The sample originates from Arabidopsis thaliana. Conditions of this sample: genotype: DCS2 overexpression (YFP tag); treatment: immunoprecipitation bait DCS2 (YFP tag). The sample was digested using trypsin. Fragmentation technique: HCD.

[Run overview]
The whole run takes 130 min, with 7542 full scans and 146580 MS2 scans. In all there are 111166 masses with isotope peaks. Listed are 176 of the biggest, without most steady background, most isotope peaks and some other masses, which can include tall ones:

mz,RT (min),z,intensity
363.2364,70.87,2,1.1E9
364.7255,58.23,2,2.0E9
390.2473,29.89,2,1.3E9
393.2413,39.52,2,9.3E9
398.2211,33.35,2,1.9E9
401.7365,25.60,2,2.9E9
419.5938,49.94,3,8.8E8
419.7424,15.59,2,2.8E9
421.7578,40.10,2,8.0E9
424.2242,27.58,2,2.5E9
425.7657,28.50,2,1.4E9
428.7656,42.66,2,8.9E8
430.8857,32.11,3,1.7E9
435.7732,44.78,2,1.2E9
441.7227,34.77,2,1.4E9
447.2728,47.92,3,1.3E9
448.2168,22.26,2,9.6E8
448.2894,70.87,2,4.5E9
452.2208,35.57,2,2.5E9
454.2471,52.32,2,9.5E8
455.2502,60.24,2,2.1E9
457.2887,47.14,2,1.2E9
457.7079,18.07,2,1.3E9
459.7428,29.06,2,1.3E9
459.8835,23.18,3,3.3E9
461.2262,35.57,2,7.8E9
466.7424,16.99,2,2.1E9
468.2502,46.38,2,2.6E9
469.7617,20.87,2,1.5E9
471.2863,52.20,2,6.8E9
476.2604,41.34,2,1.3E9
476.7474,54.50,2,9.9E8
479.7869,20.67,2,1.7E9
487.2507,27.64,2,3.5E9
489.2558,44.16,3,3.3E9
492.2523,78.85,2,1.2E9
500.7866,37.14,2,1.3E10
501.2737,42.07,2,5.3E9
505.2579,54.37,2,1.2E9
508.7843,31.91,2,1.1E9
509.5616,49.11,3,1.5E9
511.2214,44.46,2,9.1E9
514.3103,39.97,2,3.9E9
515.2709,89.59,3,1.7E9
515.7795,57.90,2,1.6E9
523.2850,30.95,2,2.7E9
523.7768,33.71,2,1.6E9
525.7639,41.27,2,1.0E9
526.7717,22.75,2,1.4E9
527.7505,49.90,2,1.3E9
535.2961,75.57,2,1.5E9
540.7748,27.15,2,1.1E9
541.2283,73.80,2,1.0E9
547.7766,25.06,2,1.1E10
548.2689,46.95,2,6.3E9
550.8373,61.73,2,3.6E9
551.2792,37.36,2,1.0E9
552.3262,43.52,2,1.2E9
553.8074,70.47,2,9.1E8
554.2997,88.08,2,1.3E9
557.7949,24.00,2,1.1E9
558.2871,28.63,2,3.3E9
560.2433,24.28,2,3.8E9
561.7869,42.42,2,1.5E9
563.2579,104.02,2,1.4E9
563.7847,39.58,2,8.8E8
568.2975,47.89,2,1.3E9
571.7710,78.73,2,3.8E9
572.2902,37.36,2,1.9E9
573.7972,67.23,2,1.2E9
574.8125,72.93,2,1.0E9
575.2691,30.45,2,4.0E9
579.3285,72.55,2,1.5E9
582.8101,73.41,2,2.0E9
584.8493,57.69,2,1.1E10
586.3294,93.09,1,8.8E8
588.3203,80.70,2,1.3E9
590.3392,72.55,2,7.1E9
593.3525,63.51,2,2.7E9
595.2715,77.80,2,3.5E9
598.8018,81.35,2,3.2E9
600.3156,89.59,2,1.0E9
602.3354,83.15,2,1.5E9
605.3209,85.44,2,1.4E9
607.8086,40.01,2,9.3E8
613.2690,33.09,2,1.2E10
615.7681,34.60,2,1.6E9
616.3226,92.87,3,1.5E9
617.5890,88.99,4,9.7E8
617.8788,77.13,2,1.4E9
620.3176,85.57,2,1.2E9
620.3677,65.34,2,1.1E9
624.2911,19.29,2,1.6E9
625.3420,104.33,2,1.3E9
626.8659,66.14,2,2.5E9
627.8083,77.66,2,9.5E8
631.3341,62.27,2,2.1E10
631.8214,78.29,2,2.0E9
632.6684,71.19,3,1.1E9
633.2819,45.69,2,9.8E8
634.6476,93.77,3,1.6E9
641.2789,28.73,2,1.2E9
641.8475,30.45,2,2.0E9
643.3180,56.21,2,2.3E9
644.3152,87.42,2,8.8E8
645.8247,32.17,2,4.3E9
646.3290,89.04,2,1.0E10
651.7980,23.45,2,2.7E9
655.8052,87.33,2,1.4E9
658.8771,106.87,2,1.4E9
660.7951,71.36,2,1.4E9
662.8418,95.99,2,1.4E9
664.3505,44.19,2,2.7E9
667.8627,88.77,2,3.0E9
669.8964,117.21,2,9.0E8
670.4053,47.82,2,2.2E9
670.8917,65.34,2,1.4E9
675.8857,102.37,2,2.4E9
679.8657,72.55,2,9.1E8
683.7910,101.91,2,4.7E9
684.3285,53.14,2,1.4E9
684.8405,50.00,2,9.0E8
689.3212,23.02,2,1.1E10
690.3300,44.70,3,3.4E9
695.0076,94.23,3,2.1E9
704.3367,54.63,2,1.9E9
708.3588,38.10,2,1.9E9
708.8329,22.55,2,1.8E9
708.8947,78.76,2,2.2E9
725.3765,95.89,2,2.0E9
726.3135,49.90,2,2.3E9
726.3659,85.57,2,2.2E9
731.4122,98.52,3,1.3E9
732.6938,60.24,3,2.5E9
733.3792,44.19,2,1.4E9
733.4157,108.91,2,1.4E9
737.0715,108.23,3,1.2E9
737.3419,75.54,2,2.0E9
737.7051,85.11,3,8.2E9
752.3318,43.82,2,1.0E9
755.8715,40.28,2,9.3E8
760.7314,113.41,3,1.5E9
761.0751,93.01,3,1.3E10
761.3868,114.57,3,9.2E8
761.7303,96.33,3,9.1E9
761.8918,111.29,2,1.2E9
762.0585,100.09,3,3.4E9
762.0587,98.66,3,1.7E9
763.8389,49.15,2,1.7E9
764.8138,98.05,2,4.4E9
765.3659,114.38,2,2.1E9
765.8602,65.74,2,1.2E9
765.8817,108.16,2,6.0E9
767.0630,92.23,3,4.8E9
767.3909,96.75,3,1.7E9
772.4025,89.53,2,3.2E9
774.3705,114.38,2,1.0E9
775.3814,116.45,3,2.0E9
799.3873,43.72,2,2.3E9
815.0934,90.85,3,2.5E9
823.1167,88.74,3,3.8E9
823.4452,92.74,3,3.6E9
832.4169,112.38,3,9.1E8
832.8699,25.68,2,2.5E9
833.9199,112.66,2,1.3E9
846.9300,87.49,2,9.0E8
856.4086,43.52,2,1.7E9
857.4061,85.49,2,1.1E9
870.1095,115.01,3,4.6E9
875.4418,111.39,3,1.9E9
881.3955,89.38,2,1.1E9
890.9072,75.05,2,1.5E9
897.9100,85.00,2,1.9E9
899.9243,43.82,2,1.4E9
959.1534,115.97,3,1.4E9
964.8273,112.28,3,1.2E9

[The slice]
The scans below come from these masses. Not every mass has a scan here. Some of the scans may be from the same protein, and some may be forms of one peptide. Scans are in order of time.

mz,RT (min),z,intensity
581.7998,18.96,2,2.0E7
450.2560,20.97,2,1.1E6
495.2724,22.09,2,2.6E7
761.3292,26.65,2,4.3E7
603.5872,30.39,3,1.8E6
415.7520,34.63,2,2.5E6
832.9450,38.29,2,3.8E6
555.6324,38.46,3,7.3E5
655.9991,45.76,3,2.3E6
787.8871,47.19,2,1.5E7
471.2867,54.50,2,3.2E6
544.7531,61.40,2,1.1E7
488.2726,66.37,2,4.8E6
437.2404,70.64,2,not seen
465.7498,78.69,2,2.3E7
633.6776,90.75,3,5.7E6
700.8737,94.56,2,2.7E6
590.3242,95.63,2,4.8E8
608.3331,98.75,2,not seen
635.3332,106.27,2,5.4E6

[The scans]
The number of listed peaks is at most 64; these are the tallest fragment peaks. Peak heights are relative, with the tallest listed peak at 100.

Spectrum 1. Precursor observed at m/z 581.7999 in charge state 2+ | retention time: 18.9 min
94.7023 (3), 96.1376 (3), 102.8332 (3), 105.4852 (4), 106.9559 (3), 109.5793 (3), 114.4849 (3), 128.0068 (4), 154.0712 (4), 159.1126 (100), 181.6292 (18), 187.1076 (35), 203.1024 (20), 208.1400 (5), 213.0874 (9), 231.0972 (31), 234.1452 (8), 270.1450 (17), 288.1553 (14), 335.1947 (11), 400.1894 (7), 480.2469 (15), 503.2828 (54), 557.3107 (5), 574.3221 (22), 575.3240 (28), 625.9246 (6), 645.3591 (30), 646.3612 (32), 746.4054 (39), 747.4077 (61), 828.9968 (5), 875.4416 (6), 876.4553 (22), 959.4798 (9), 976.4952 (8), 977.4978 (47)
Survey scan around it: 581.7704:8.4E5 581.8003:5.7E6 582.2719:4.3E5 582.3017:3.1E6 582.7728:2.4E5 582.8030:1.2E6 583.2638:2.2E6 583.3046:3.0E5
Leading candidate: SVTETAAPATSK 99%
Source protein: Protein TIC 62, chloroplastic (TIC62, Q8H0U5)
Fragment ions:
| m/z | ion |
|---|---|
| 159.11 | a2 |
| 187.11 | b2 |
| 203.10 | internal TE-CO |
| 213.09 | internal TE-H2O |
| 231.10 | internal TE |
| 234.15 | y2 |
| 270.15 | b3-H2O |
| 288.16 | b3 |
| 335.19 | y3 |
| 503.28 | y5 |
| 574.32 | y6 |
| 645.36 | y7 |
| 746.41 | y8 |
| 875.44 | y9 |
| 959.48 | y10-NH3 |
| 976.50 | y10 |

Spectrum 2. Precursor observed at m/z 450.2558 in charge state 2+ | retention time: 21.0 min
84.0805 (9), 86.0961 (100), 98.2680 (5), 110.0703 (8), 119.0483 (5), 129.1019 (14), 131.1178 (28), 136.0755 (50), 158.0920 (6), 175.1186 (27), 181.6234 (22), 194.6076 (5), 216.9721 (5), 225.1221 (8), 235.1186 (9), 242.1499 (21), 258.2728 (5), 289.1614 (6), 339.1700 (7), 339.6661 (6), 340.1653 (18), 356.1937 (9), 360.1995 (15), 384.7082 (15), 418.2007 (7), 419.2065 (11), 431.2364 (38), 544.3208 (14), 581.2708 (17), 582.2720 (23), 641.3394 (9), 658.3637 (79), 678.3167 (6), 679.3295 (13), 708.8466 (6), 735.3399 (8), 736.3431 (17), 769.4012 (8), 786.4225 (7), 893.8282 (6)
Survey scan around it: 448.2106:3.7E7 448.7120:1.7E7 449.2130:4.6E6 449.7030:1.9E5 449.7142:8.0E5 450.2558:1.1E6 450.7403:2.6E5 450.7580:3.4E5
Leading candidate: LQNLAGQR 99%
Source protein: Nucleosome assembly protein 1;1 (NAP1;1, Q9SZI2)
Fragment ions:
| m/z | ion |
|---|---|
| 86.10 | immonium L/I |
| 158.09 | y1-NH3 |
| 175.12 | y1 |
| 225.12 | b2-NH3 |
| 242.15 | b2 |
| 339.17 | b3-NH3 |
| 356.19 | b3 |
| 360.20 | y3 |
| 431.24 | y4 |
| 544.32 | y5 |
| 641.34 | y6-NH3 |
| 658.36 | y6 |
| 769.40 | y7-NH3 |
| 786.42 | y7 |

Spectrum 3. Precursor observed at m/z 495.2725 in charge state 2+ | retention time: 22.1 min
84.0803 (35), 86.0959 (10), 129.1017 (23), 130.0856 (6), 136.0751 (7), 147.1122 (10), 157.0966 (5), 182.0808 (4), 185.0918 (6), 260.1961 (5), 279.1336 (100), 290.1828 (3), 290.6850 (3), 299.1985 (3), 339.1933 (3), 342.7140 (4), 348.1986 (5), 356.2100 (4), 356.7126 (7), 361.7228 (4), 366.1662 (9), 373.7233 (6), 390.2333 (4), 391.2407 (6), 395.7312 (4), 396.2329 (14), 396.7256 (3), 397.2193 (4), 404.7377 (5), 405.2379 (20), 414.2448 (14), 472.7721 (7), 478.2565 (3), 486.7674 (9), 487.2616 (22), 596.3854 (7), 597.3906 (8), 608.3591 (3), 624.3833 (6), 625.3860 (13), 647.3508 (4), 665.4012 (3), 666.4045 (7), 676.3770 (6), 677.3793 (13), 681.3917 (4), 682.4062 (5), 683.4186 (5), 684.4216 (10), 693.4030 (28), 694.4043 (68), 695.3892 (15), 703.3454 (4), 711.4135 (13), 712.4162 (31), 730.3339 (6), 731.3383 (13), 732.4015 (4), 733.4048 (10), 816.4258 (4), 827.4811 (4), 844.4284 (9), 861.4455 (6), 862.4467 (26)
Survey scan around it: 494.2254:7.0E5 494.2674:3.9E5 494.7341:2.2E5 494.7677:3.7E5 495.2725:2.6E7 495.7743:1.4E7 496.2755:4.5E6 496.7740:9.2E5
Leading candidate: KERPLSPY 99%
Source protein: Protein TIC 62, chloroplastic (TIC62, Q8H0U5)
Fragment ions:
| m/z | ion |
|---|---|
| 84.08 | immonium K-NH3 |
| 86.10 | immonium L/I |
| 136.08 | immonium Y |
| 182.08 | y1 |
| 279.13 | y2 |
| 356.21 | b6++ |
| 366.17 | y3 |
| 395.73 | b7-H2O++ |
| 396.23 | b3-H2O |
| 397.22 | b3-NH3 |
| 404.74 | b7++ |
| 414.24 | b3 |
| 596.39 | a5 |
| 624.38 | b5 |
| 683.42 | a6 |
| 693.40 | b6-H2O |
| 711.41 | b6 |
| 732.40 | y6 |
| 861.45 | y7 |

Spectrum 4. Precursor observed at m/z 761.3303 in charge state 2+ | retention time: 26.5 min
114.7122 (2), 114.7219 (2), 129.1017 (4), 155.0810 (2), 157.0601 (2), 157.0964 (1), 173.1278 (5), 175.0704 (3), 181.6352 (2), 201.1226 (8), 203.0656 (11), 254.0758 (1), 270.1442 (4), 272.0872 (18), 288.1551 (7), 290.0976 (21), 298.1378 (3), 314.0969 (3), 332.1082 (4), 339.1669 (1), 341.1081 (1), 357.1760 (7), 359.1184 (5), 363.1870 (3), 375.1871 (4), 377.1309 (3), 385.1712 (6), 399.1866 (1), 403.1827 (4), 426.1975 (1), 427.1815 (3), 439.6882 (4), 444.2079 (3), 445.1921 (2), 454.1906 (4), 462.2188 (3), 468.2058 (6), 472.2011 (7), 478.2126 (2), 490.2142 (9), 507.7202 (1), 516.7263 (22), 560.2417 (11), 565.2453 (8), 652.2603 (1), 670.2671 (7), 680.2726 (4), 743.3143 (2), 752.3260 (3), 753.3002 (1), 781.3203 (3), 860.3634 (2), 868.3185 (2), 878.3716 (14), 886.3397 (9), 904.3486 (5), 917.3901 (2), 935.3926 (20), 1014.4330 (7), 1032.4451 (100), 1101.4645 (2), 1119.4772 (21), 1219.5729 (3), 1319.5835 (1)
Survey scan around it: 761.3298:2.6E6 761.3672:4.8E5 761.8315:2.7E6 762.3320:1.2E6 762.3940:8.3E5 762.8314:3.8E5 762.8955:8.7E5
Leading candidate: SDSLSPGPTDSDTDK 99%
Source protein: Protein TIC 62, chloroplastic (TIC62, Q8H0U5)
Fragment ions:
| m/z | ion |
|---|---|
| 129.10 | y1-H2O |
| 155.08 | internal PG |
| 173.13 | internal SL-CO |
| 175.07 | a2 |
| 201.12 | internal SL |
| 203.07 | b2 |
| 270.14 | internal SLS-H2O |
| 272.09 | b3-H2O |
| 288.16 | internal SLS |
| 290.10 | b3 |
| 314.10 | internal DTD-H2O |
| 332.11 | internal DTD |
| 339.17 | internal SPGP |
| 363.19 | y3 |
| 375.19 | a4 |
| 385.17 | b4-H2O |
| 403.18 | b4 |
| 439.69 | y8++ |
| 462.22 | a5 |
| 468.21 | internal PGPTD |
| 472.20 | b5-H2O |
| 478.21 | y4 |
| 490.21 | b5 |
| 507.72 | y10-H2O++ |
| 516.73 | y10++ |
| 560.24 | y11++ |
| 565.25 | y5 |
| 680.27 | y6 |
| 752.33 | parent-H2O++ |
| 781.32 | y7 |
| 860.36 | y8-H2O |
| 878.37 | y8 |
| 917.39 | y9-H2O |
| 935.39 | y9 |
| 1014.43 | y10-H2O |
| 1032.45 | y10 |
| 1101.46 | y11-H2O |
| 1119.48 | y11 |
| 1319.58 | y13 |

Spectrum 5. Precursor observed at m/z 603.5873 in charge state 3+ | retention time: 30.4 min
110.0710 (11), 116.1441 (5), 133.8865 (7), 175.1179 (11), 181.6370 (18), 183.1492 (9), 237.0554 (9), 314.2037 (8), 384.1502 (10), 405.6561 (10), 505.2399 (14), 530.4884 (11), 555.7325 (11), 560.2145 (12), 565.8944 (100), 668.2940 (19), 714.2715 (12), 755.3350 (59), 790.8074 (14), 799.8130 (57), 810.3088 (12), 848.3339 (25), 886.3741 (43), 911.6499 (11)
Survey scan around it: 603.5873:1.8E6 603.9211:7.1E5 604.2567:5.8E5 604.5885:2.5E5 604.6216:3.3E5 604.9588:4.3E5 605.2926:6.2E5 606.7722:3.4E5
Leading candidate: LPGNDSDSHMSYSQDR 99%
Source protein: Vesicle-associated membrane protein 713 (VAMP713, Q9LFP1)
Fragment ions:
| m/z | ion |
|---|---|
| 110.07 | immonium H |
| 175.12 | y1 |
| 183.15 | a2 |
| 384.15 | internal PGND |
| 505.24 | y4 |
| 555.73 | y9++ |
| 565.89 | y15+++ |
| 668.29 | y5 |
| 714.27 | y12++ |
| 755.34 | y6 |
| 790.81 | y14-H2O++ |
| 799.81 | y14++ |
| 848.33 | y15++ |
| 886.37 | y7 |

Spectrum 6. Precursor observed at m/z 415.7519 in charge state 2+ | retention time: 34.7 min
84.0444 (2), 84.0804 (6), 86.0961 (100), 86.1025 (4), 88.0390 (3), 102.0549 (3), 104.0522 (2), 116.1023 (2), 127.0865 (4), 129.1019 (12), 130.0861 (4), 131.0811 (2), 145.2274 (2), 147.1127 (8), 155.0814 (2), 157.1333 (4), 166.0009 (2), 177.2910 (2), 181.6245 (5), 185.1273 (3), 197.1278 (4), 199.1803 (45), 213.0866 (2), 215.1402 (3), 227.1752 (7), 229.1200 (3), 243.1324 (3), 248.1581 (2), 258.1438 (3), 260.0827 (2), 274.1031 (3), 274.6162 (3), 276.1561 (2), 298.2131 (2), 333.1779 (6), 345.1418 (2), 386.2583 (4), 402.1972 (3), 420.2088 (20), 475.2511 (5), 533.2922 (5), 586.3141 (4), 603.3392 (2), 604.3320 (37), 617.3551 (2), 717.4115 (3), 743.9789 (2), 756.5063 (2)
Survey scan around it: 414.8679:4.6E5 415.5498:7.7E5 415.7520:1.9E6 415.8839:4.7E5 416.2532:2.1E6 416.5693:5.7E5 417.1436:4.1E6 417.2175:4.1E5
Leading candidate: LIAISGEK 99%
Source protein: Photosystem I reaction center subunit III, chloroplastic (PSAF, Q9SHE8)
Fragment ions:
| m/z | ion |
|---|---|
| 84.04 | immonium E-H2O |
| 84.08 | immonium K-NH3 |
| 86.10 | immonium L/I |
| 102.05 | immonium E |
| 129.10 | y1-H2O |
| 130.09 | y1-NH3 |
| 147.11 | y1 |
| 157.13 | internal IA-CO |
| 185.13 | internal IA |
| 199.18 | a2 |
| 227.18 | b2 |
| 258.14 | y2-H2O |
| 274.10 | internal SGE |
| 276.16 | y2 |
| 298.21 | b3 |
| 333.18 | y3 |
| 402.20 | y4-H2O |
| 420.21 | y4 |
| 533.29 | y5 |
| 586.31 | y6-H2O |
| 604.33 | y6 |
| 717.41 | y7 |

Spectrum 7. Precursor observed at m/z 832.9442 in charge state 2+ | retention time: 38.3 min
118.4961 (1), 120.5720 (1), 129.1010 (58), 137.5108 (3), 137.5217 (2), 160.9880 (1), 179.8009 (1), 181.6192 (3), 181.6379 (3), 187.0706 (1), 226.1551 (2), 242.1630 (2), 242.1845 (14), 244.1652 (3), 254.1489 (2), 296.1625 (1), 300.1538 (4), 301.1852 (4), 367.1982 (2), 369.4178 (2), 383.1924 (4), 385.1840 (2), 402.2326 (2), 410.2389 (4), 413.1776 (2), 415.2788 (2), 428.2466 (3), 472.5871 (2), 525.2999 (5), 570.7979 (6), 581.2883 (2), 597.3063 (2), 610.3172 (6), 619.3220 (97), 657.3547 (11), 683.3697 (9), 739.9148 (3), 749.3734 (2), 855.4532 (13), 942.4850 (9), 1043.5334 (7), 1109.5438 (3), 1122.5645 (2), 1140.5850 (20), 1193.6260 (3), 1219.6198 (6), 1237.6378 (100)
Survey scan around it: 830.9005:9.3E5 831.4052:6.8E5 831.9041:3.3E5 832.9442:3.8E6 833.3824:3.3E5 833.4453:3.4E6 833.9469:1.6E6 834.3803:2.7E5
Leading candidate: ADLKPPTSPTPASTGPK 99%
Source protein: Protein TIC 62, chloroplastic (TIC62, Q8H0U5)
Fragment ions:
| m/z | ion |
|---|---|
| 129.10 | y1-H2O |
| 187.07 | b2 |
| 226.16 | y2-H2O |
| 242.18 | internal LK |
| 244.17 | y2 |
| 300.15 | b3 |
| 301.19 | y3 |
| 367.20 | internal PTPA |
| 383.19 | internal PPTS |
| 402.23 | y4 |
| 410.24 | b4-H2O |
| 428.25 | b4 |
| 525.30 | b5 |
| 570.80 | y12++ |
| 581.29 | internal PPTSPT |
| 610.32 | y13-H2O++ |
| 619.32 | y13++ |
| 657.35 | y7 |
| 683.37 | y14++ |
| 739.91 | y15++ |
| 855.45 | y9 |
| 942.49 | y10 |
| 1043.53 | y11 |
| 1122.56 | y12-H2O |
| 1140.59 | y12 |
| 1219.62 | y13-H2O |
| 1237.64 | y13 |

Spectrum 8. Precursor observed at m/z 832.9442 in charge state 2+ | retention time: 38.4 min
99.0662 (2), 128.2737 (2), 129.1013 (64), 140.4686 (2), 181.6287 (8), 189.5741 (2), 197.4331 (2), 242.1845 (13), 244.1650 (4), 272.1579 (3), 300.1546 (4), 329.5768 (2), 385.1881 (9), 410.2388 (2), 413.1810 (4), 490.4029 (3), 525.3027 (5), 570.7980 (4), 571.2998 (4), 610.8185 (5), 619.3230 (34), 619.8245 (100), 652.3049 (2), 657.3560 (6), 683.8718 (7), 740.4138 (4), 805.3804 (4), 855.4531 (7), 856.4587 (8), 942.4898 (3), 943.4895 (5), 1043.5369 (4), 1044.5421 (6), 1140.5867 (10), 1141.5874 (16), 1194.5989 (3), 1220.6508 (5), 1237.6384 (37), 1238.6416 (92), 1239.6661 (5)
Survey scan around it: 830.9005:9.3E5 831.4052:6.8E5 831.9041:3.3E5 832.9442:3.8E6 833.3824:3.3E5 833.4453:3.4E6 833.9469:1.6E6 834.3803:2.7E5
The same precursor as scan 7 and at about the same time. Recurring here: scan 7's y7, y9, y10, y11, y12, y12++, y13 and y13++.
Leading candidate: ADLKPPTSPTPASTGPK 99%
Source protein: Protein TIC 62, chloroplastic (TIC62, Q8H0U5)
Fragment ions:
| m/z | ion |
|---|---|
| 129.10 | y1-H2O |
| 244.17 | y2 |
| 272.16 | a3 |
| 300.15 | b3 |
| 410.24 | b4-H2O |
| 525.30 | b5 |
| 570.80 | y12++ |
| 571.30 | y12++ isotope |
| 619.32 | y13++ |
| 657.36 | y7 |
| 855.45 | y9 |
| 942.49 | y10 |
| 1043.54 | y11 |
| 1140.59 | y12 |
| 1237.64 | y13 |

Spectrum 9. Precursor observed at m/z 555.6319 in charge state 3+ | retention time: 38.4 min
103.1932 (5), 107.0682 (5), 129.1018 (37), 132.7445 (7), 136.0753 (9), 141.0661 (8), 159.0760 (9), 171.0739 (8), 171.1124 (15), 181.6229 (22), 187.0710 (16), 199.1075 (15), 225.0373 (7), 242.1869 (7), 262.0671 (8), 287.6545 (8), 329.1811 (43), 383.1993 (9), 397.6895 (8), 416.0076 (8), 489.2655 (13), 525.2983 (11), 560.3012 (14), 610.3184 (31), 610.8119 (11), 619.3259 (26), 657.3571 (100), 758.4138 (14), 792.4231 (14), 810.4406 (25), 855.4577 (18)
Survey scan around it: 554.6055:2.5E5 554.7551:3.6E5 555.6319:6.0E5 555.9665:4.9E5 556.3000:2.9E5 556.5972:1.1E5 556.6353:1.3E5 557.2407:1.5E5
The same neutral mass as scan 7, in a different charge state and at about the same time. Shared peaks include that scan's b2, b5, y7, y9 and y13++.
Leading candidate: ADLKPPTSPTPASTGPK 99%
Source protein: Protein TIC 62, chloroplastic (TIC62, Q8H0U5)
Fragment ions:
| m/z | ion |
|---|---|
| 129.10 | y1-H2O |
| 159.08 | a2 |
| 171.11 | internal PT-CO |
| 187.07 | b2 |
| 199.11 | internal PT |
| 242.19 | internal LK |
| 329.18 | y7++ |
| 489.27 | y5 |
| 525.30 | b5 |
| 560.30 | y6 |
| 610.32 | y13-H2O++ |
| 610.81 | y13-NH3++ |
| 619.33 | y13++ |
| 657.36 | y7 |
| 758.41 | y8 |
| 792.42 | b8-H2O |
| 810.44 | b8 |
| 855.46 | y9 |

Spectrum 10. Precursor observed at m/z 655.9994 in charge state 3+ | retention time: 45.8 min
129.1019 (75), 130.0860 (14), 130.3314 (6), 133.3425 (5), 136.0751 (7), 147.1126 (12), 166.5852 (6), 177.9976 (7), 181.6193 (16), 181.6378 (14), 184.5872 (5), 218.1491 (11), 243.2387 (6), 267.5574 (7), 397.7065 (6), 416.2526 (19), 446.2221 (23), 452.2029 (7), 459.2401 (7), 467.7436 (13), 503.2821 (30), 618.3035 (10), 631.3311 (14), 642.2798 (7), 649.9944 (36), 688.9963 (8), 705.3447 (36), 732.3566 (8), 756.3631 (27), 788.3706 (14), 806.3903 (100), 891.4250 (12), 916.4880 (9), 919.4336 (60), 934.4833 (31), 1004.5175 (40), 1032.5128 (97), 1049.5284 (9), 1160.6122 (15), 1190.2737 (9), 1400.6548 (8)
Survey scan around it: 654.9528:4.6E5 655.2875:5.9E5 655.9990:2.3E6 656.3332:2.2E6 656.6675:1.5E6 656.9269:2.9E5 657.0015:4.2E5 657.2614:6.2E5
Leading candidate: AGDQIRDYIKTSDSPTAK 99%
Source protein: Subtilisin-like protease SBT1.4 (SBT1.4, Q9LVJ1)
Fragment ions:
| m/z | ion |
|---|---|
| 129.10 | y1-H2O |
| 130.09 | y1-NH3 |
| 136.08 | immonium Y |
| 147.11 | y1 |
| 218.15 | y2 |
| 416.25 | y4 |
| 459.24 | y9-NH3++ |
| 467.74 | y9++ |
| 503.28 | y5 |
| 618.30 | y6 |
| 631.33 | b11++ |
| 649.99 | parent-H2O+++ |
| 705.34 | y7 |
| 732.36 | b13++ |
| 756.36 | b7 |
| 788.37 | y8-H2O |
| 806.39 | y8 |
| 916.49 | y9-H2O |
| 919.43 | b8 |
| 934.48 | y9 |
| 1004.52 | a9 |
| 1032.51 | b9 |
| 1160.61 | b10 |

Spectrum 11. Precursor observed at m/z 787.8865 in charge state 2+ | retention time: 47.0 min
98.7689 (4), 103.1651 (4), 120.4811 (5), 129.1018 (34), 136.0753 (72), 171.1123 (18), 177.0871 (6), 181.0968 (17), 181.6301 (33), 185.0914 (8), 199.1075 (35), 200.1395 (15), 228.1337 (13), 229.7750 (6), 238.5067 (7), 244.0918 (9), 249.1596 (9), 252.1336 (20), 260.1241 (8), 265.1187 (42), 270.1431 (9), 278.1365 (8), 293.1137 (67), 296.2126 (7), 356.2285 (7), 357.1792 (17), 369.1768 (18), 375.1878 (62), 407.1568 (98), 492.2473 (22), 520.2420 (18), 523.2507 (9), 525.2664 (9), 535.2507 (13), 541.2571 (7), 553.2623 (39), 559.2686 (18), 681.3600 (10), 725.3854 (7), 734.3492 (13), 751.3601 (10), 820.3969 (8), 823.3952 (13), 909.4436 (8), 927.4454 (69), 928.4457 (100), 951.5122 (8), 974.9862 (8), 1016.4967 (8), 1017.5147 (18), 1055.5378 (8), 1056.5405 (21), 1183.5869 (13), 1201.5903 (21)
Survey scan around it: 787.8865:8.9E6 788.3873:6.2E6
Leading candidate: YENLKPPSSPSPTAS 99%
Source protein: Protein TIC 62, chloroplastic (TIC62, Q8H0U5)
Fragment ions:
| m/z | ion |
|---|---|
| 136.08 | immonium Y |
| 171.11 | internal PT-CO |
| 177.09 | y2 |
| 181.10 | internal PT-H2O |
| 185.09 | internal PS |
| 199.11 | internal PT |
| 200.14 | internal NL-CO |
| 228.13 | internal NL |
| 244.09 | internal EN |
| 252.13 | internal PTA-H2O |
| 260.12 | y3-H2O |
| 265.12 | a2 |
| 270.14 | internal PTA |
| 278.14 | y3 |
| 293.11 | b2 |
| 356.23 | internal NLK |
| 357.18 | y4-H2O |
| 369.18 | internal PPSS |
| 375.19 | y4 |
| 407.16 | b3 |
| 492.25 | a4 |
| 520.24 | b4 |
| 541.26 | y6-H2O |
| 553.26 | internal PPSSPS |
| 559.27 | y6 |
| 927.45 | y10 |
| 1016.50 | b9 |
| 1055.54 | y11 |

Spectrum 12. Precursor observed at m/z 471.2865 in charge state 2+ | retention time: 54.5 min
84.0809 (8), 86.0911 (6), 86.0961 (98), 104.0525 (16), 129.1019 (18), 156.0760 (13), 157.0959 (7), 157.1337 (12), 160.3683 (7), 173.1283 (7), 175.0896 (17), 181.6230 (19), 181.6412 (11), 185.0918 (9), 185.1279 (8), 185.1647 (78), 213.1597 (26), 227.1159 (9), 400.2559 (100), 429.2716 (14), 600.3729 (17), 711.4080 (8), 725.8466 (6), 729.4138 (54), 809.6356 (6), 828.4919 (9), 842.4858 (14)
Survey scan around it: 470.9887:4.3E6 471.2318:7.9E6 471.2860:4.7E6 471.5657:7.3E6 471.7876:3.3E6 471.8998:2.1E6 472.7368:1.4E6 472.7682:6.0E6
Leading candidate: VLESIPGVK 98%
Source protein: Glycosyltransferase-like KOBITO 1 (ELD1, Q9C9Z9)
Fragment ions:
| m/z | ion |
|---|---|
| 84.08 | immonium K-NH3 |
| 86.10 | immonium L/I |
| 129.10 | y1-H2O |
| 157.10 | internal GV |
| 185.16 | a2 |
| 213.16 | b2 |
| 400.26 | y4 |
| 600.37 | y6 |
| 711.41 | y7-H2O |
| 729.41 | y7 |

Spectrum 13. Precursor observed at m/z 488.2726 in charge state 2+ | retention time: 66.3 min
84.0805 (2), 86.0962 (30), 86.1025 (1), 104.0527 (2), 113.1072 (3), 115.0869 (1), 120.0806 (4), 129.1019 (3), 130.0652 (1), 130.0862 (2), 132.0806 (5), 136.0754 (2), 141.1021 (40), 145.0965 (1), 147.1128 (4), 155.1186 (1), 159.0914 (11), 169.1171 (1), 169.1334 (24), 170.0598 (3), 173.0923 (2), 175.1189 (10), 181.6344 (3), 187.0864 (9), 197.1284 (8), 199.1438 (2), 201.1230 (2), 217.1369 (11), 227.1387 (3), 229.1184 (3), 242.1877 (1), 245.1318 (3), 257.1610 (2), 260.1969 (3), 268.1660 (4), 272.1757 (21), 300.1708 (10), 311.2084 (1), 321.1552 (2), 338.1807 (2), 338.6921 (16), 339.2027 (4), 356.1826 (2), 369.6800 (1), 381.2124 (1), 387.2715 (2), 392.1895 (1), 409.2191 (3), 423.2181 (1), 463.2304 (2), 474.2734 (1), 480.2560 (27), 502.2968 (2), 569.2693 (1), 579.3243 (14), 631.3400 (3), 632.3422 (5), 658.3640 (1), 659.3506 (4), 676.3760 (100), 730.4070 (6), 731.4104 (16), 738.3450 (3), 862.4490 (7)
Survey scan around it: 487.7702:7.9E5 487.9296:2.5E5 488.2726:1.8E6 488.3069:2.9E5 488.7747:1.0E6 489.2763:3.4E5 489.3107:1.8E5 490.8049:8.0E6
Leading candidate: IWPVAAYR 99%
Source protein: Photosystem I reaction center subunit III, chloroplastic (PSAF, Q9SHE8)
Fragment ions:
| m/z | ion |
|---|---|
| 86.10 | immonium L/I |
| 136.08 | immonium Y |
| 159.09 | immonium W |
| 169.13 | internal PV-CO |
| 175.12 | y1 |
| 197.13 | internal PV |
| 268.17 | internal PVA |
| 272.18 | a2 |
| 300.17 | b2 |
| 321.16 | y2-NH3 |
| 338.18 | y2 |
| 338.69 | y6++ |
| 339.20 | internal PVAA |
| 392.19 | y3-NH3 |
| 409.22 | y3 |
| 423.22 | y7-NH3++ |
| 463.23 | y4-NH3 |
| 480.26 | y4 |
| 579.32 | y5 |
| 659.35 | y6-NH3 |
| 676.38 | y6 |
| 862.45 | y7 |

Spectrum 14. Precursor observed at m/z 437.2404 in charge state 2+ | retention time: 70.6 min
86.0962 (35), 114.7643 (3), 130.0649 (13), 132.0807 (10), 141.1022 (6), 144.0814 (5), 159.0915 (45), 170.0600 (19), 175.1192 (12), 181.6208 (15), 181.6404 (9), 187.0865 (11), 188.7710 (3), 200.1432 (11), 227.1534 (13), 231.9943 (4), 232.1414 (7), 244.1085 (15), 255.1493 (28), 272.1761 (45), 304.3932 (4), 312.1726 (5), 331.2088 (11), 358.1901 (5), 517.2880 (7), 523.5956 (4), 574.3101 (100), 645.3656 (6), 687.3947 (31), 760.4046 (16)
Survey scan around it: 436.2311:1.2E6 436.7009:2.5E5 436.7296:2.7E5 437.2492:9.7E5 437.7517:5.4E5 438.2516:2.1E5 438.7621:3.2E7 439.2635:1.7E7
Leading candidate: WIGWVGR 99%
Source protein: Photosystem I reaction center subunit III, chloroplastic (PSAF, Q9SHE8)
Fragment ions:
| m/z | ion |
|---|---|
| 86.10 | immonium L/I |
| 159.09 | immonium W |
| 175.12 | y1 |
| 232.14 | y2 |
| 244.11 | internal GW |
| 272.18 | a2 |
| 331.21 | y3 |
| 517.29 | y4 |
| 574.31 | y5 |
| 687.39 | y6 |

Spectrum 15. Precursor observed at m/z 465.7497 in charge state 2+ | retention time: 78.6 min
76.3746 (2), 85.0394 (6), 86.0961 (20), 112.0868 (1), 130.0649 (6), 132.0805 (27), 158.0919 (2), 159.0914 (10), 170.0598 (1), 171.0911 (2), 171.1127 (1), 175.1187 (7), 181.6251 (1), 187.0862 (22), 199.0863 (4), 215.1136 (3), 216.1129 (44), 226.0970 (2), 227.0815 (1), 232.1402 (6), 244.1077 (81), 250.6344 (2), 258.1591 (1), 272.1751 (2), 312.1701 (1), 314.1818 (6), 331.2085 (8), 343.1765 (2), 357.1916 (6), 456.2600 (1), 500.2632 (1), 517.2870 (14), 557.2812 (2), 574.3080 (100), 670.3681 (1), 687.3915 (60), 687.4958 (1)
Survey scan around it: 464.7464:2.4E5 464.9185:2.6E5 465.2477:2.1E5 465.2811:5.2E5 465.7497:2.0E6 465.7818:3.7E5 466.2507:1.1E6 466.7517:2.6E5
Against scan 14, the neutral mass is about 57.02 Da heavier. Recurring here: scan 14's y1, y2, y3, y4, y5 and y6.
Leading candidate: GWIGWVGR 99%
Source protein: Photosystem I reaction center subunit III, chloroplastic (PSAF, Q9SHE8)
Fragment ions:
| m/z | ion |
|---|---|
| 86.10 | immonium L/I |
| 112.09 | immonium R-NH3 |
| 158.09 | y1-NH3 |
| 159.09 | immonium W |
| 171.11 | internal IG |
| 175.12 | y1 |
| 215.11 | y2-NH3 |
| 216.11 | a2 |
| 226.10 | b2-H2O |
| 232.14 | y2 |
| 244.11 | b2 |
| 250.63 | y4-NH3++ |
| 314.18 | y3-NH3 |
| 331.21 | y3 |
| 343.18 | internal GWV |
| 357.19 | b3 |
| 456.26 | internal IGWV |
| 500.26 | y4-NH3 |
| 517.29 | y4 |
| 557.28 | y5-NH3 |
| 574.31 | y5 |
| 670.37 | y6-NH3 |
| 687.39 | y6 |

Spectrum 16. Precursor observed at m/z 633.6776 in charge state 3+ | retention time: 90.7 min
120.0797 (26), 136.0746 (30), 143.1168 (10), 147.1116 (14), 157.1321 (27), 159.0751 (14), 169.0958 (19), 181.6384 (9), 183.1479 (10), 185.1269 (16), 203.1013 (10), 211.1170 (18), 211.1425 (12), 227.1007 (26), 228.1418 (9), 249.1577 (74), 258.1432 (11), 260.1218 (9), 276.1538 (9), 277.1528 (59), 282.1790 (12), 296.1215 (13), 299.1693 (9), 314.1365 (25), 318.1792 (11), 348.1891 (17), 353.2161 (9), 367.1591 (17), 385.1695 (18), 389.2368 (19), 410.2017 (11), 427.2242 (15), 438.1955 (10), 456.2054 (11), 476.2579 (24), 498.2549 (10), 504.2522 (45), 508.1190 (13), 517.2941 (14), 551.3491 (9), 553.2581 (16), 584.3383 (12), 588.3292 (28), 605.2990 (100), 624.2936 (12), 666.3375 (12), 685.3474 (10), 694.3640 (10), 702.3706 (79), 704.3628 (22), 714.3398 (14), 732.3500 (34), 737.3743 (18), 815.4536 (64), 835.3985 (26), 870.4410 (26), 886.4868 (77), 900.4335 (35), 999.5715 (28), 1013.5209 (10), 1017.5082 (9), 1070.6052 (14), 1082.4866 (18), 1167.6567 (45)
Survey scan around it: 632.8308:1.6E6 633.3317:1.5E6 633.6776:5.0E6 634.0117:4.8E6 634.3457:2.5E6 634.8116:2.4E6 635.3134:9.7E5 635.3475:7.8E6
Leading candidate: LYAPESAPALALNAQIEK 99%
Source protein: Photosystem I reaction center subunit III, chloroplastic (PSAF, Q9SHE8)
Fragment ions:
| m/z | ion |
|---|---|
| 136.07 | immonium Y |
| 147.11 | y1 |
| 157.13 | internal AL-CO |
| 159.08 | internal SA |
| 169.10 | internal AP |
| 185.13 | internal AL |
| 227.10 | internal PE |
| 249.16 | a2 |
| 258.14 | y2-H2O |
| 276.15 | y2 |
| 277.15 | b2 |
| 282.18 | internal PAL |
| 299.17 | internal ALN |
| 348.19 | b3 |
| 353.22 | internal APAL |
| 385.17 | internal APES |
| 389.24 | y3 |
| 427.22 | b4-H2O |
| 517.29 | y4 |
| 553.26 | internal PESAPA |
| 584.34 | y11++ |
| 588.33 | y5 |
| 685.35 | y6-NH3 |
| 702.37 | y6 |
| 714.34 | b7-H2O |
| 732.35 | b7 |
| 815.45 | y7 |
| 886.49 | y8 |
| 900.43 | b9 |
| 999.57 | y9 |
| 1013.52 | b10 |
| 1070.61 | y10 |
| 1167.66 | y11 |

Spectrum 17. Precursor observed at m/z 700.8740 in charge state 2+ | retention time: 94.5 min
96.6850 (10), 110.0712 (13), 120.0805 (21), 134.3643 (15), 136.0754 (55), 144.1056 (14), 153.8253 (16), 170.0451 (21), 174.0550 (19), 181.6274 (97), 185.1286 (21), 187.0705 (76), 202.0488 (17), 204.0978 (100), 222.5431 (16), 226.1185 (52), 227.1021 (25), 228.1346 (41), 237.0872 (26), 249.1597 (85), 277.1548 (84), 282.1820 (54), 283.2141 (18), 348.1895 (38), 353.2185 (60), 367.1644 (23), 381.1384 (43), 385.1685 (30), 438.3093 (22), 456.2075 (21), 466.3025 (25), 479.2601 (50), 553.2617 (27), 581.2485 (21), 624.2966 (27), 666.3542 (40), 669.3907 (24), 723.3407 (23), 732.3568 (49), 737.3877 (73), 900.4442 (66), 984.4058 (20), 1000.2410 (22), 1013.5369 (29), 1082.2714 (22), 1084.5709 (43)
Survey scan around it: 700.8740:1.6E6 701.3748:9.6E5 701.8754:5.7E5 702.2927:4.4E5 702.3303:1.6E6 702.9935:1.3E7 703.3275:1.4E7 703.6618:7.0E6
Against scan 16, the neutral mass is about 498.28 Da lighter. The peaks in common include scan 16's b2, b3, b7, b9 and b10. Moved by the same mass: scan 16's y6 to 204.10 (y2 here), y11 to 669.39 (y7 here).
Leading candidate: LYAPESAPALALNA 99%
Source protein: Photosystem I reaction center subunit III, chloroplastic (PSAF, Q9SHE8)
Fragment ions:
| m/z | ion |
|---|---|
| 136.08 | immonium Y |
| 187.07 | y2-NH3 |
| 204.10 | y2 |
| 249.16 | a2 |
| 277.15 | b2 |
| 282.18 | internal PAL |
| 348.19 | b3 |
| 353.22 | internal APAL |
| 466.30 | internal PALAL |
| 553.26 | internal PESAPA |
| 669.39 | y7 |
| 732.36 | b7 |
| 900.44 | b9 |
| 1013.54 | b10 |
| 1084.57 | b11 |

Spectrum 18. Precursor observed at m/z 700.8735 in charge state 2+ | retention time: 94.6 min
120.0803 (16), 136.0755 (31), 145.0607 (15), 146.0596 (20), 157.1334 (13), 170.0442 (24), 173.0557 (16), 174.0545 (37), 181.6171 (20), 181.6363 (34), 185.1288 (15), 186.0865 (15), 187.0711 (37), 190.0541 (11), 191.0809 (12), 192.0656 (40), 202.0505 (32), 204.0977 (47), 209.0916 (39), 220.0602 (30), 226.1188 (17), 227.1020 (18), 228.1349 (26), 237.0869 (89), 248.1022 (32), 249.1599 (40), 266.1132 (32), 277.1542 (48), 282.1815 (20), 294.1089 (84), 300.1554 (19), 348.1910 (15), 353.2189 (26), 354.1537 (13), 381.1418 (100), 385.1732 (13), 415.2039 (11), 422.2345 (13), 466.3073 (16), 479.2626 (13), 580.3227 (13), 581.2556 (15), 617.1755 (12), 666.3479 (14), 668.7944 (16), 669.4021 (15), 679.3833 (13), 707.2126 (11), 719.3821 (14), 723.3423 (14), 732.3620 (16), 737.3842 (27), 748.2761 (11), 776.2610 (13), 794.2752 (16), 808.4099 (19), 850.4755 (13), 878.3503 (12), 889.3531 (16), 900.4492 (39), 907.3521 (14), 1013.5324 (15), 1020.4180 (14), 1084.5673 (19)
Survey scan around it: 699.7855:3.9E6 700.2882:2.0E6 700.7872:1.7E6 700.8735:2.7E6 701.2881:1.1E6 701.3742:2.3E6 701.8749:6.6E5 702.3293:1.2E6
Same precursor as scan 17 and at about the same time. Recurring here: scan 17's b2, b3, b7, b9, b10, b11, y2 and y7.
Leading candidate: LYAPESAPALALNA 99%
Source protein: Photosystem I reaction center subunit III, chloroplastic (PSAF, Q9SHE8)
Fragment ions:
| m/z | ion |
|---|---|
| 136.08 | immonium Y |
| 186.09 | y2-H2O |
| 187.07 | y2-NH3 |
| 204.10 | y2 |
| 249.16 | a2 |
| 277.15 | b2 |
| 282.18 | internal PAL |
| 300.16 | y3-NH3 |
| 348.19 | b3 |
| 353.22 | internal APAL |
| 385.17 | internal APES |
| 669.40 | y7 |
| 732.36 | b7 |
| 900.45 | b9 |
| 1013.53 | b10 |
| 1084.57 | b11 |

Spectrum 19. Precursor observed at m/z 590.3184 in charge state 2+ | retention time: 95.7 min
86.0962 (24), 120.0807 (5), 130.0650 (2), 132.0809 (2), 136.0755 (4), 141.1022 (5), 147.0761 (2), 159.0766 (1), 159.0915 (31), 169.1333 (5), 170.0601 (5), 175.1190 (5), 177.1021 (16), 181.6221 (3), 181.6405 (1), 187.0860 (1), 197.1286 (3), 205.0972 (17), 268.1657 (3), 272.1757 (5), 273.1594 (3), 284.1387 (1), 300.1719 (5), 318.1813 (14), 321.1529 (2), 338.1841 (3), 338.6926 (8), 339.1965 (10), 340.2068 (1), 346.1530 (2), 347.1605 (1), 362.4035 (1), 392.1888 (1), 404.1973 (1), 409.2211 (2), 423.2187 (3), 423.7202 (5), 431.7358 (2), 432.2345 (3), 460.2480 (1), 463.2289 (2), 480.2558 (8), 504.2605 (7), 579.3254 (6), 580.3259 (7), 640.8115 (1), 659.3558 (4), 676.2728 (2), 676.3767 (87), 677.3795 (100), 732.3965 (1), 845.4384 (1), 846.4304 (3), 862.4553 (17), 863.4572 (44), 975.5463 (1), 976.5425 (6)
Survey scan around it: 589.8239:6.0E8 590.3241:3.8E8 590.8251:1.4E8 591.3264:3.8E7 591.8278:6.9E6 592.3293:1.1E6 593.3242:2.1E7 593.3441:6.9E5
Relative to scan 13, the neutral mass is about 204.09 Da heavier. The peaks in common include that scan's y1, y2, y3, y4, y5, y6, y6++ and y7. Moved by the same mass: that scan's b2 to 504.26 (b4 here).
Leading candidate: GFIWPVAAYR 99%
Source protein: Photosystem I reaction center subunit III, chloroplastic (PSAF, Q9SHE8)
Fragment ions:
| m/z | ion |
|---|---|
| 86.10 | immonium L/I |
| 120.08 | immonium F |
| 136.08 | immonium Y |
| 159.09 | immonium W |
| 169.13 | internal PV-CO |
| 175.12 | y1 |
| 177.10 | a2 |
| 187.09 | b2-H2O |
| 197.13 | internal PV |
| 205.10 | b2 |
| 268.17 | internal PVA |
| 284.14 | internal WP |
| 300.17 | b3-H2O |
| 318.18 | b3 |
| 321.15 | y2-NH3 |
| 338.18 | y2 |
| 338.69 | y6++ |
| 392.19 | y3-NH3 |
| 409.22 | y3 |
| 423.22 | y7-NH3++ |
| 431.74 | y7++ |
| 463.23 | y4-NH3 |
| 480.26 | y4 |
| 504.26 | b4 |
| 579.33 | y5 |
| 659.36 | y6-NH3 |
| 676.38 | y6 |
| 845.44 | y7-NH3 |
| 862.46 | y7 |
| 975.55 | y8 |

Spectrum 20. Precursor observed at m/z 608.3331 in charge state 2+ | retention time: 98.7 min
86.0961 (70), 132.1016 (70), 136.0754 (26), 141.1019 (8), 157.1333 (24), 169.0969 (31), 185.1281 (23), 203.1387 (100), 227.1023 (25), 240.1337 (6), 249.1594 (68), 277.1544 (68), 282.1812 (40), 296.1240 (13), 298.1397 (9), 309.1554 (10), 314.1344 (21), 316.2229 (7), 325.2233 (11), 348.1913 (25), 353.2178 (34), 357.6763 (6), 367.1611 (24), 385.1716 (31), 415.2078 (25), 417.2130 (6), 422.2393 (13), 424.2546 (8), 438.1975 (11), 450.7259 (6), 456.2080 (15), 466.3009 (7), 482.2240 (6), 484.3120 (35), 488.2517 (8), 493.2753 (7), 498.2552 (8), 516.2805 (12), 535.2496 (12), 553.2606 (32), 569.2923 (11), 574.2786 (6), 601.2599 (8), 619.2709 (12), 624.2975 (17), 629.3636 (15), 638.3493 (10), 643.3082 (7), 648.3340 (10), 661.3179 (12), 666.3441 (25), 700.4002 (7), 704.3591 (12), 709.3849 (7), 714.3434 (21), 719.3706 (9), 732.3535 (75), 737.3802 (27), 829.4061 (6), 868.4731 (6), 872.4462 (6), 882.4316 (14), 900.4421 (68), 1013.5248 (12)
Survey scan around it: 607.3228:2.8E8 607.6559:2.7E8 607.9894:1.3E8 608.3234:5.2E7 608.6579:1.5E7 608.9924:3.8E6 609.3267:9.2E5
Against scan 18, the neutral mass is about 185.08 Da lighter. Recurring here: scan 18's b2, b3, b7, b9 and b10. Moved by the same mass: that scan's y7 to 484.31 (y5 here).
Leading candidate: LYAPESAPALAL 99%
Source protein: Photosystem I reaction center subunit III, chloroplastic (PSAF, Q9SHE8)
Fragment ions:
| m/z | ion |
|---|---|
| 86.10 | immonium L/I |
| 132.10 | y1 |
| 136.08 | immonium Y |
| 141.10 | internal AP-CO |
| 169.10 | internal AP |
| 185.13 | y2-H2O |
| 203.14 | y2 |
| 227.10 | internal PE |
| 240.13 | internal APA |
| 249.16 | a2 |
| 277.15 | b2 |
| 282.18 | internal PAL |
| 296.12 | internal PES-H2O |
| 298.14 | internal APE |
| 314.13 | internal PES |
| 316.22 | y3 |
| 348.19 | b3 |
| 353.22 | internal APAL |
| 385.17 | internal APES |
| 482.22 | internal PESAP |
| 484.31 | y5 |
| 553.26 | internal PESAPA |
| 643.31 | b6-H2O |
| 661.32 | b6 |
| 704.36 | a7 |
| 714.34 | b7-H2O |
| 732.35 | b7 |
| 829.41 | b8 |
| 868.47 | y9 |
| 872.45 | a9 |
| 882.43 | b9-H2O |
| 900.44 | b9 |
| 1013.52 | b10 |

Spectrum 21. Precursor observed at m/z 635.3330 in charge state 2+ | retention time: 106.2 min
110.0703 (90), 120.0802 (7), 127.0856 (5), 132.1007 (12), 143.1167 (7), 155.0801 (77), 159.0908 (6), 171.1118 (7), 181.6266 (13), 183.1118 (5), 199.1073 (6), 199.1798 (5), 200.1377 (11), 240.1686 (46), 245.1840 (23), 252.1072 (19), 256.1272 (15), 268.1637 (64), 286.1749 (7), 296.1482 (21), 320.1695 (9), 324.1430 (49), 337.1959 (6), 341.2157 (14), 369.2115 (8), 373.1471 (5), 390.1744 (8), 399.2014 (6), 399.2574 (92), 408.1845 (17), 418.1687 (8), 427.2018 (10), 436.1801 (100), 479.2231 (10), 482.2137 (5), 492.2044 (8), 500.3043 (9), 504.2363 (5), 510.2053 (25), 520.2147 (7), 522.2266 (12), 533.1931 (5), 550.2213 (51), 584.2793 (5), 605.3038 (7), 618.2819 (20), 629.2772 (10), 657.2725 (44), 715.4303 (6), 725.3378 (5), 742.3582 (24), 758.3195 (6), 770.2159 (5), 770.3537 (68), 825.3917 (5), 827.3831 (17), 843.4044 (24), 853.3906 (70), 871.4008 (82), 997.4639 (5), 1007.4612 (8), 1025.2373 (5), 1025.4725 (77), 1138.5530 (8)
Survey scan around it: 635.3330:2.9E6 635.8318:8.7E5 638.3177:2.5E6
Leading candidate: HWGEFITPGIL 99%
Source protein: Photosystem I reaction center subunit III, chloroplastic (PSAF, Q9SHE8)
Fragment ions:
| m/z | ion |
|---|---|
| 110.07 | immonium H |
| 120.08 | immonium F |
| 127.09 | internal PG-CO |
| 132.10 | y1 |
| 143.12 | internal GI-CO |
| 155.08 | internal PG |
| 159.09 | immonium W |
| 171.11 | internal GI |
| 199.11 | internal TP |
| 245.18 | y2 |
| 256.13 | internal TPG |
| 268.16 | internal PGI |
| 296.15 | a2 |
| 324.14 | b2 |
| 369.21 | internal ITPG |
| 373.15 | internal WGE |
| 399.26 | y4 |
| 427.20 | b7-H2O++ |
| 482.21 | a4 |
| 500.30 | y5 |
| 504.24 | b9-H2O++ |
| 510.21 | b4 |
| 520.21 | internal WGEF |
| 629.28 | a5 |
| 657.27 | b5 |
| 742.36 | a6 |
| 770.35 | b6 |
| 843.40 | a7 |
| 853.39 | b7-H2O |
| 871.40 | b7 |
| 1007.46 | b9-H2O |
| 1025.47 | b9 |
| 1138.55 | b10 |

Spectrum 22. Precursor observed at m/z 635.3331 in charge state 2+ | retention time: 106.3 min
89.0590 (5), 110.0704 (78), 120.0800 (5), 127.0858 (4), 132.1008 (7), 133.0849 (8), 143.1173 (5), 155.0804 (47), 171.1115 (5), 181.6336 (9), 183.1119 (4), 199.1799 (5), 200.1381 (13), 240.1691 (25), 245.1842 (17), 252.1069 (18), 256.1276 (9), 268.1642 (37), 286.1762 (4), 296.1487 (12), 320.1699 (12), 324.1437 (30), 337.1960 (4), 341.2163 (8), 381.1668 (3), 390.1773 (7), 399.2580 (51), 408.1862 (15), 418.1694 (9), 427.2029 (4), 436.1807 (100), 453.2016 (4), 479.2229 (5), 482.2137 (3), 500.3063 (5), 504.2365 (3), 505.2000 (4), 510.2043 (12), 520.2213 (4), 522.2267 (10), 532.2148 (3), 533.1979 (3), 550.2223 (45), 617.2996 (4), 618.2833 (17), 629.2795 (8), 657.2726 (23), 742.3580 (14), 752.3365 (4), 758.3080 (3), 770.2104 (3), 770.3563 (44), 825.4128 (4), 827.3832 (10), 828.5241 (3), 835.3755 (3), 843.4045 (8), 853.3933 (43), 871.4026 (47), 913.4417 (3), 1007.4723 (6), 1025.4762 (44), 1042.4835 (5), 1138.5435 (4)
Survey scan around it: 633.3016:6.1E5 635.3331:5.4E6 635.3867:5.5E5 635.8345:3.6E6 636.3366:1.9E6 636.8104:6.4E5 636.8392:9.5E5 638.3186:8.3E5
Same precursor as scan 21 and at about the same time. Recurring here: that scan's b5, b6, b7, b9, y1, y2, y4 and y5.
Leading candidate: HWGEFITPGIL 99%
Source protein: Photosystem I reaction center subunit III, chloroplastic (PSAF, Q9SHE8)
Fragment ions:
| m/z | ion |
|---|---|
| 110.07 | immonium H |
| 120.08 | immonium F |
| 127.09 | internal PG-CO |
| 132.10 | y1 |
| 143.12 | internal GI-CO |
| 155.08 | internal PG |
| 171.11 | internal GI |
| 245.18 | y2 |
| 256.13 | internal TPG |
| 268.16 | internal PGI |
| 296.15 | a2 |
| 324.14 | b2 |
| 381.17 | b3 |
| 399.26 | y4 |
| 427.20 | b7-H2O++ |
| 482.21 | a4 |
| 500.31 | y5 |
| 504.24 | b9-H2O++ |
| 510.20 | b4 |
| 629.28 | a5 |
| 657.27 | b5 |
| 742.36 | a6 |
| 770.36 | b6 |
| 843.40 | a7 |
| 853.39 | b7-H2O |
| 871.40 | b7 |
| 1007.47 | b9-H2O |
| 1025.48 | b9 |

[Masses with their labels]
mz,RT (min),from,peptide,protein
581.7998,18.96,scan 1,SVTETAAPATSK,TIC62
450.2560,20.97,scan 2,LQNLAGQR,NAP1;1
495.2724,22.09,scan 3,KERPLSPY,TIC62
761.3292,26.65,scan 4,SDSLSPGPTDSDTDK,TIC62
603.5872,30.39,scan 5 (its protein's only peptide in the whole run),LPGNDSDSHMSYSQDR,VAMP713 (rests on one peptide)
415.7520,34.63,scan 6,LIAISGEK,PSAF
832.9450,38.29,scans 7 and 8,ADLKPPTSPTPASTGPK,TIC62
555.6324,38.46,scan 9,ADLKPPTSPTPASTGPK,TIC62
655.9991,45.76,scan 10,AGDQIRDYIKTSDSPTAK,SBT1.4
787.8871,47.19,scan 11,YENLKPPSSPSPTAS,TIC62
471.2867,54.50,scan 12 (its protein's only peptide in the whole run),VLESIPGVK,ELD1 (rests on one peptide)
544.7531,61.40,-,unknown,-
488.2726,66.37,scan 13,IWPVAAYR,PSAF
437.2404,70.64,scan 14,WIGWVGR,PSAF
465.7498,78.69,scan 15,GWIGWVGR,PSAF
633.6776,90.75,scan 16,LYAPESAPALALNAQIEK,PSAF
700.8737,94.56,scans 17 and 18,LYAPESAPALALNA,PSAF
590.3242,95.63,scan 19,GFIWPVAAYR,PSAF
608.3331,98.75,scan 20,LYAPESAPALAL,PSAF
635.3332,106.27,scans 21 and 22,HWGEFITPGIL,PSAF

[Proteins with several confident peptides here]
- Scans 1, 3, 4, 7, 8, 9 and 11: 5 peptides of Protein TIC 62, chloroplastic (TIC62, Q8H0U5). These scans cover residues 441-448, 451-465, 470-484, 518-529 and 540-556 of its 641 residues.
- Scans 6, 13, 14, 15, 16, 17, 18, 19, 20, 21 and 22: 9 peptides of Photosystem I reaction center subunit III, chloroplastic (PSAF, Q9SHE8). These scans cover residues 98-115, 146-156, 162-169, 172-179 and 200-209 of its 221 residues.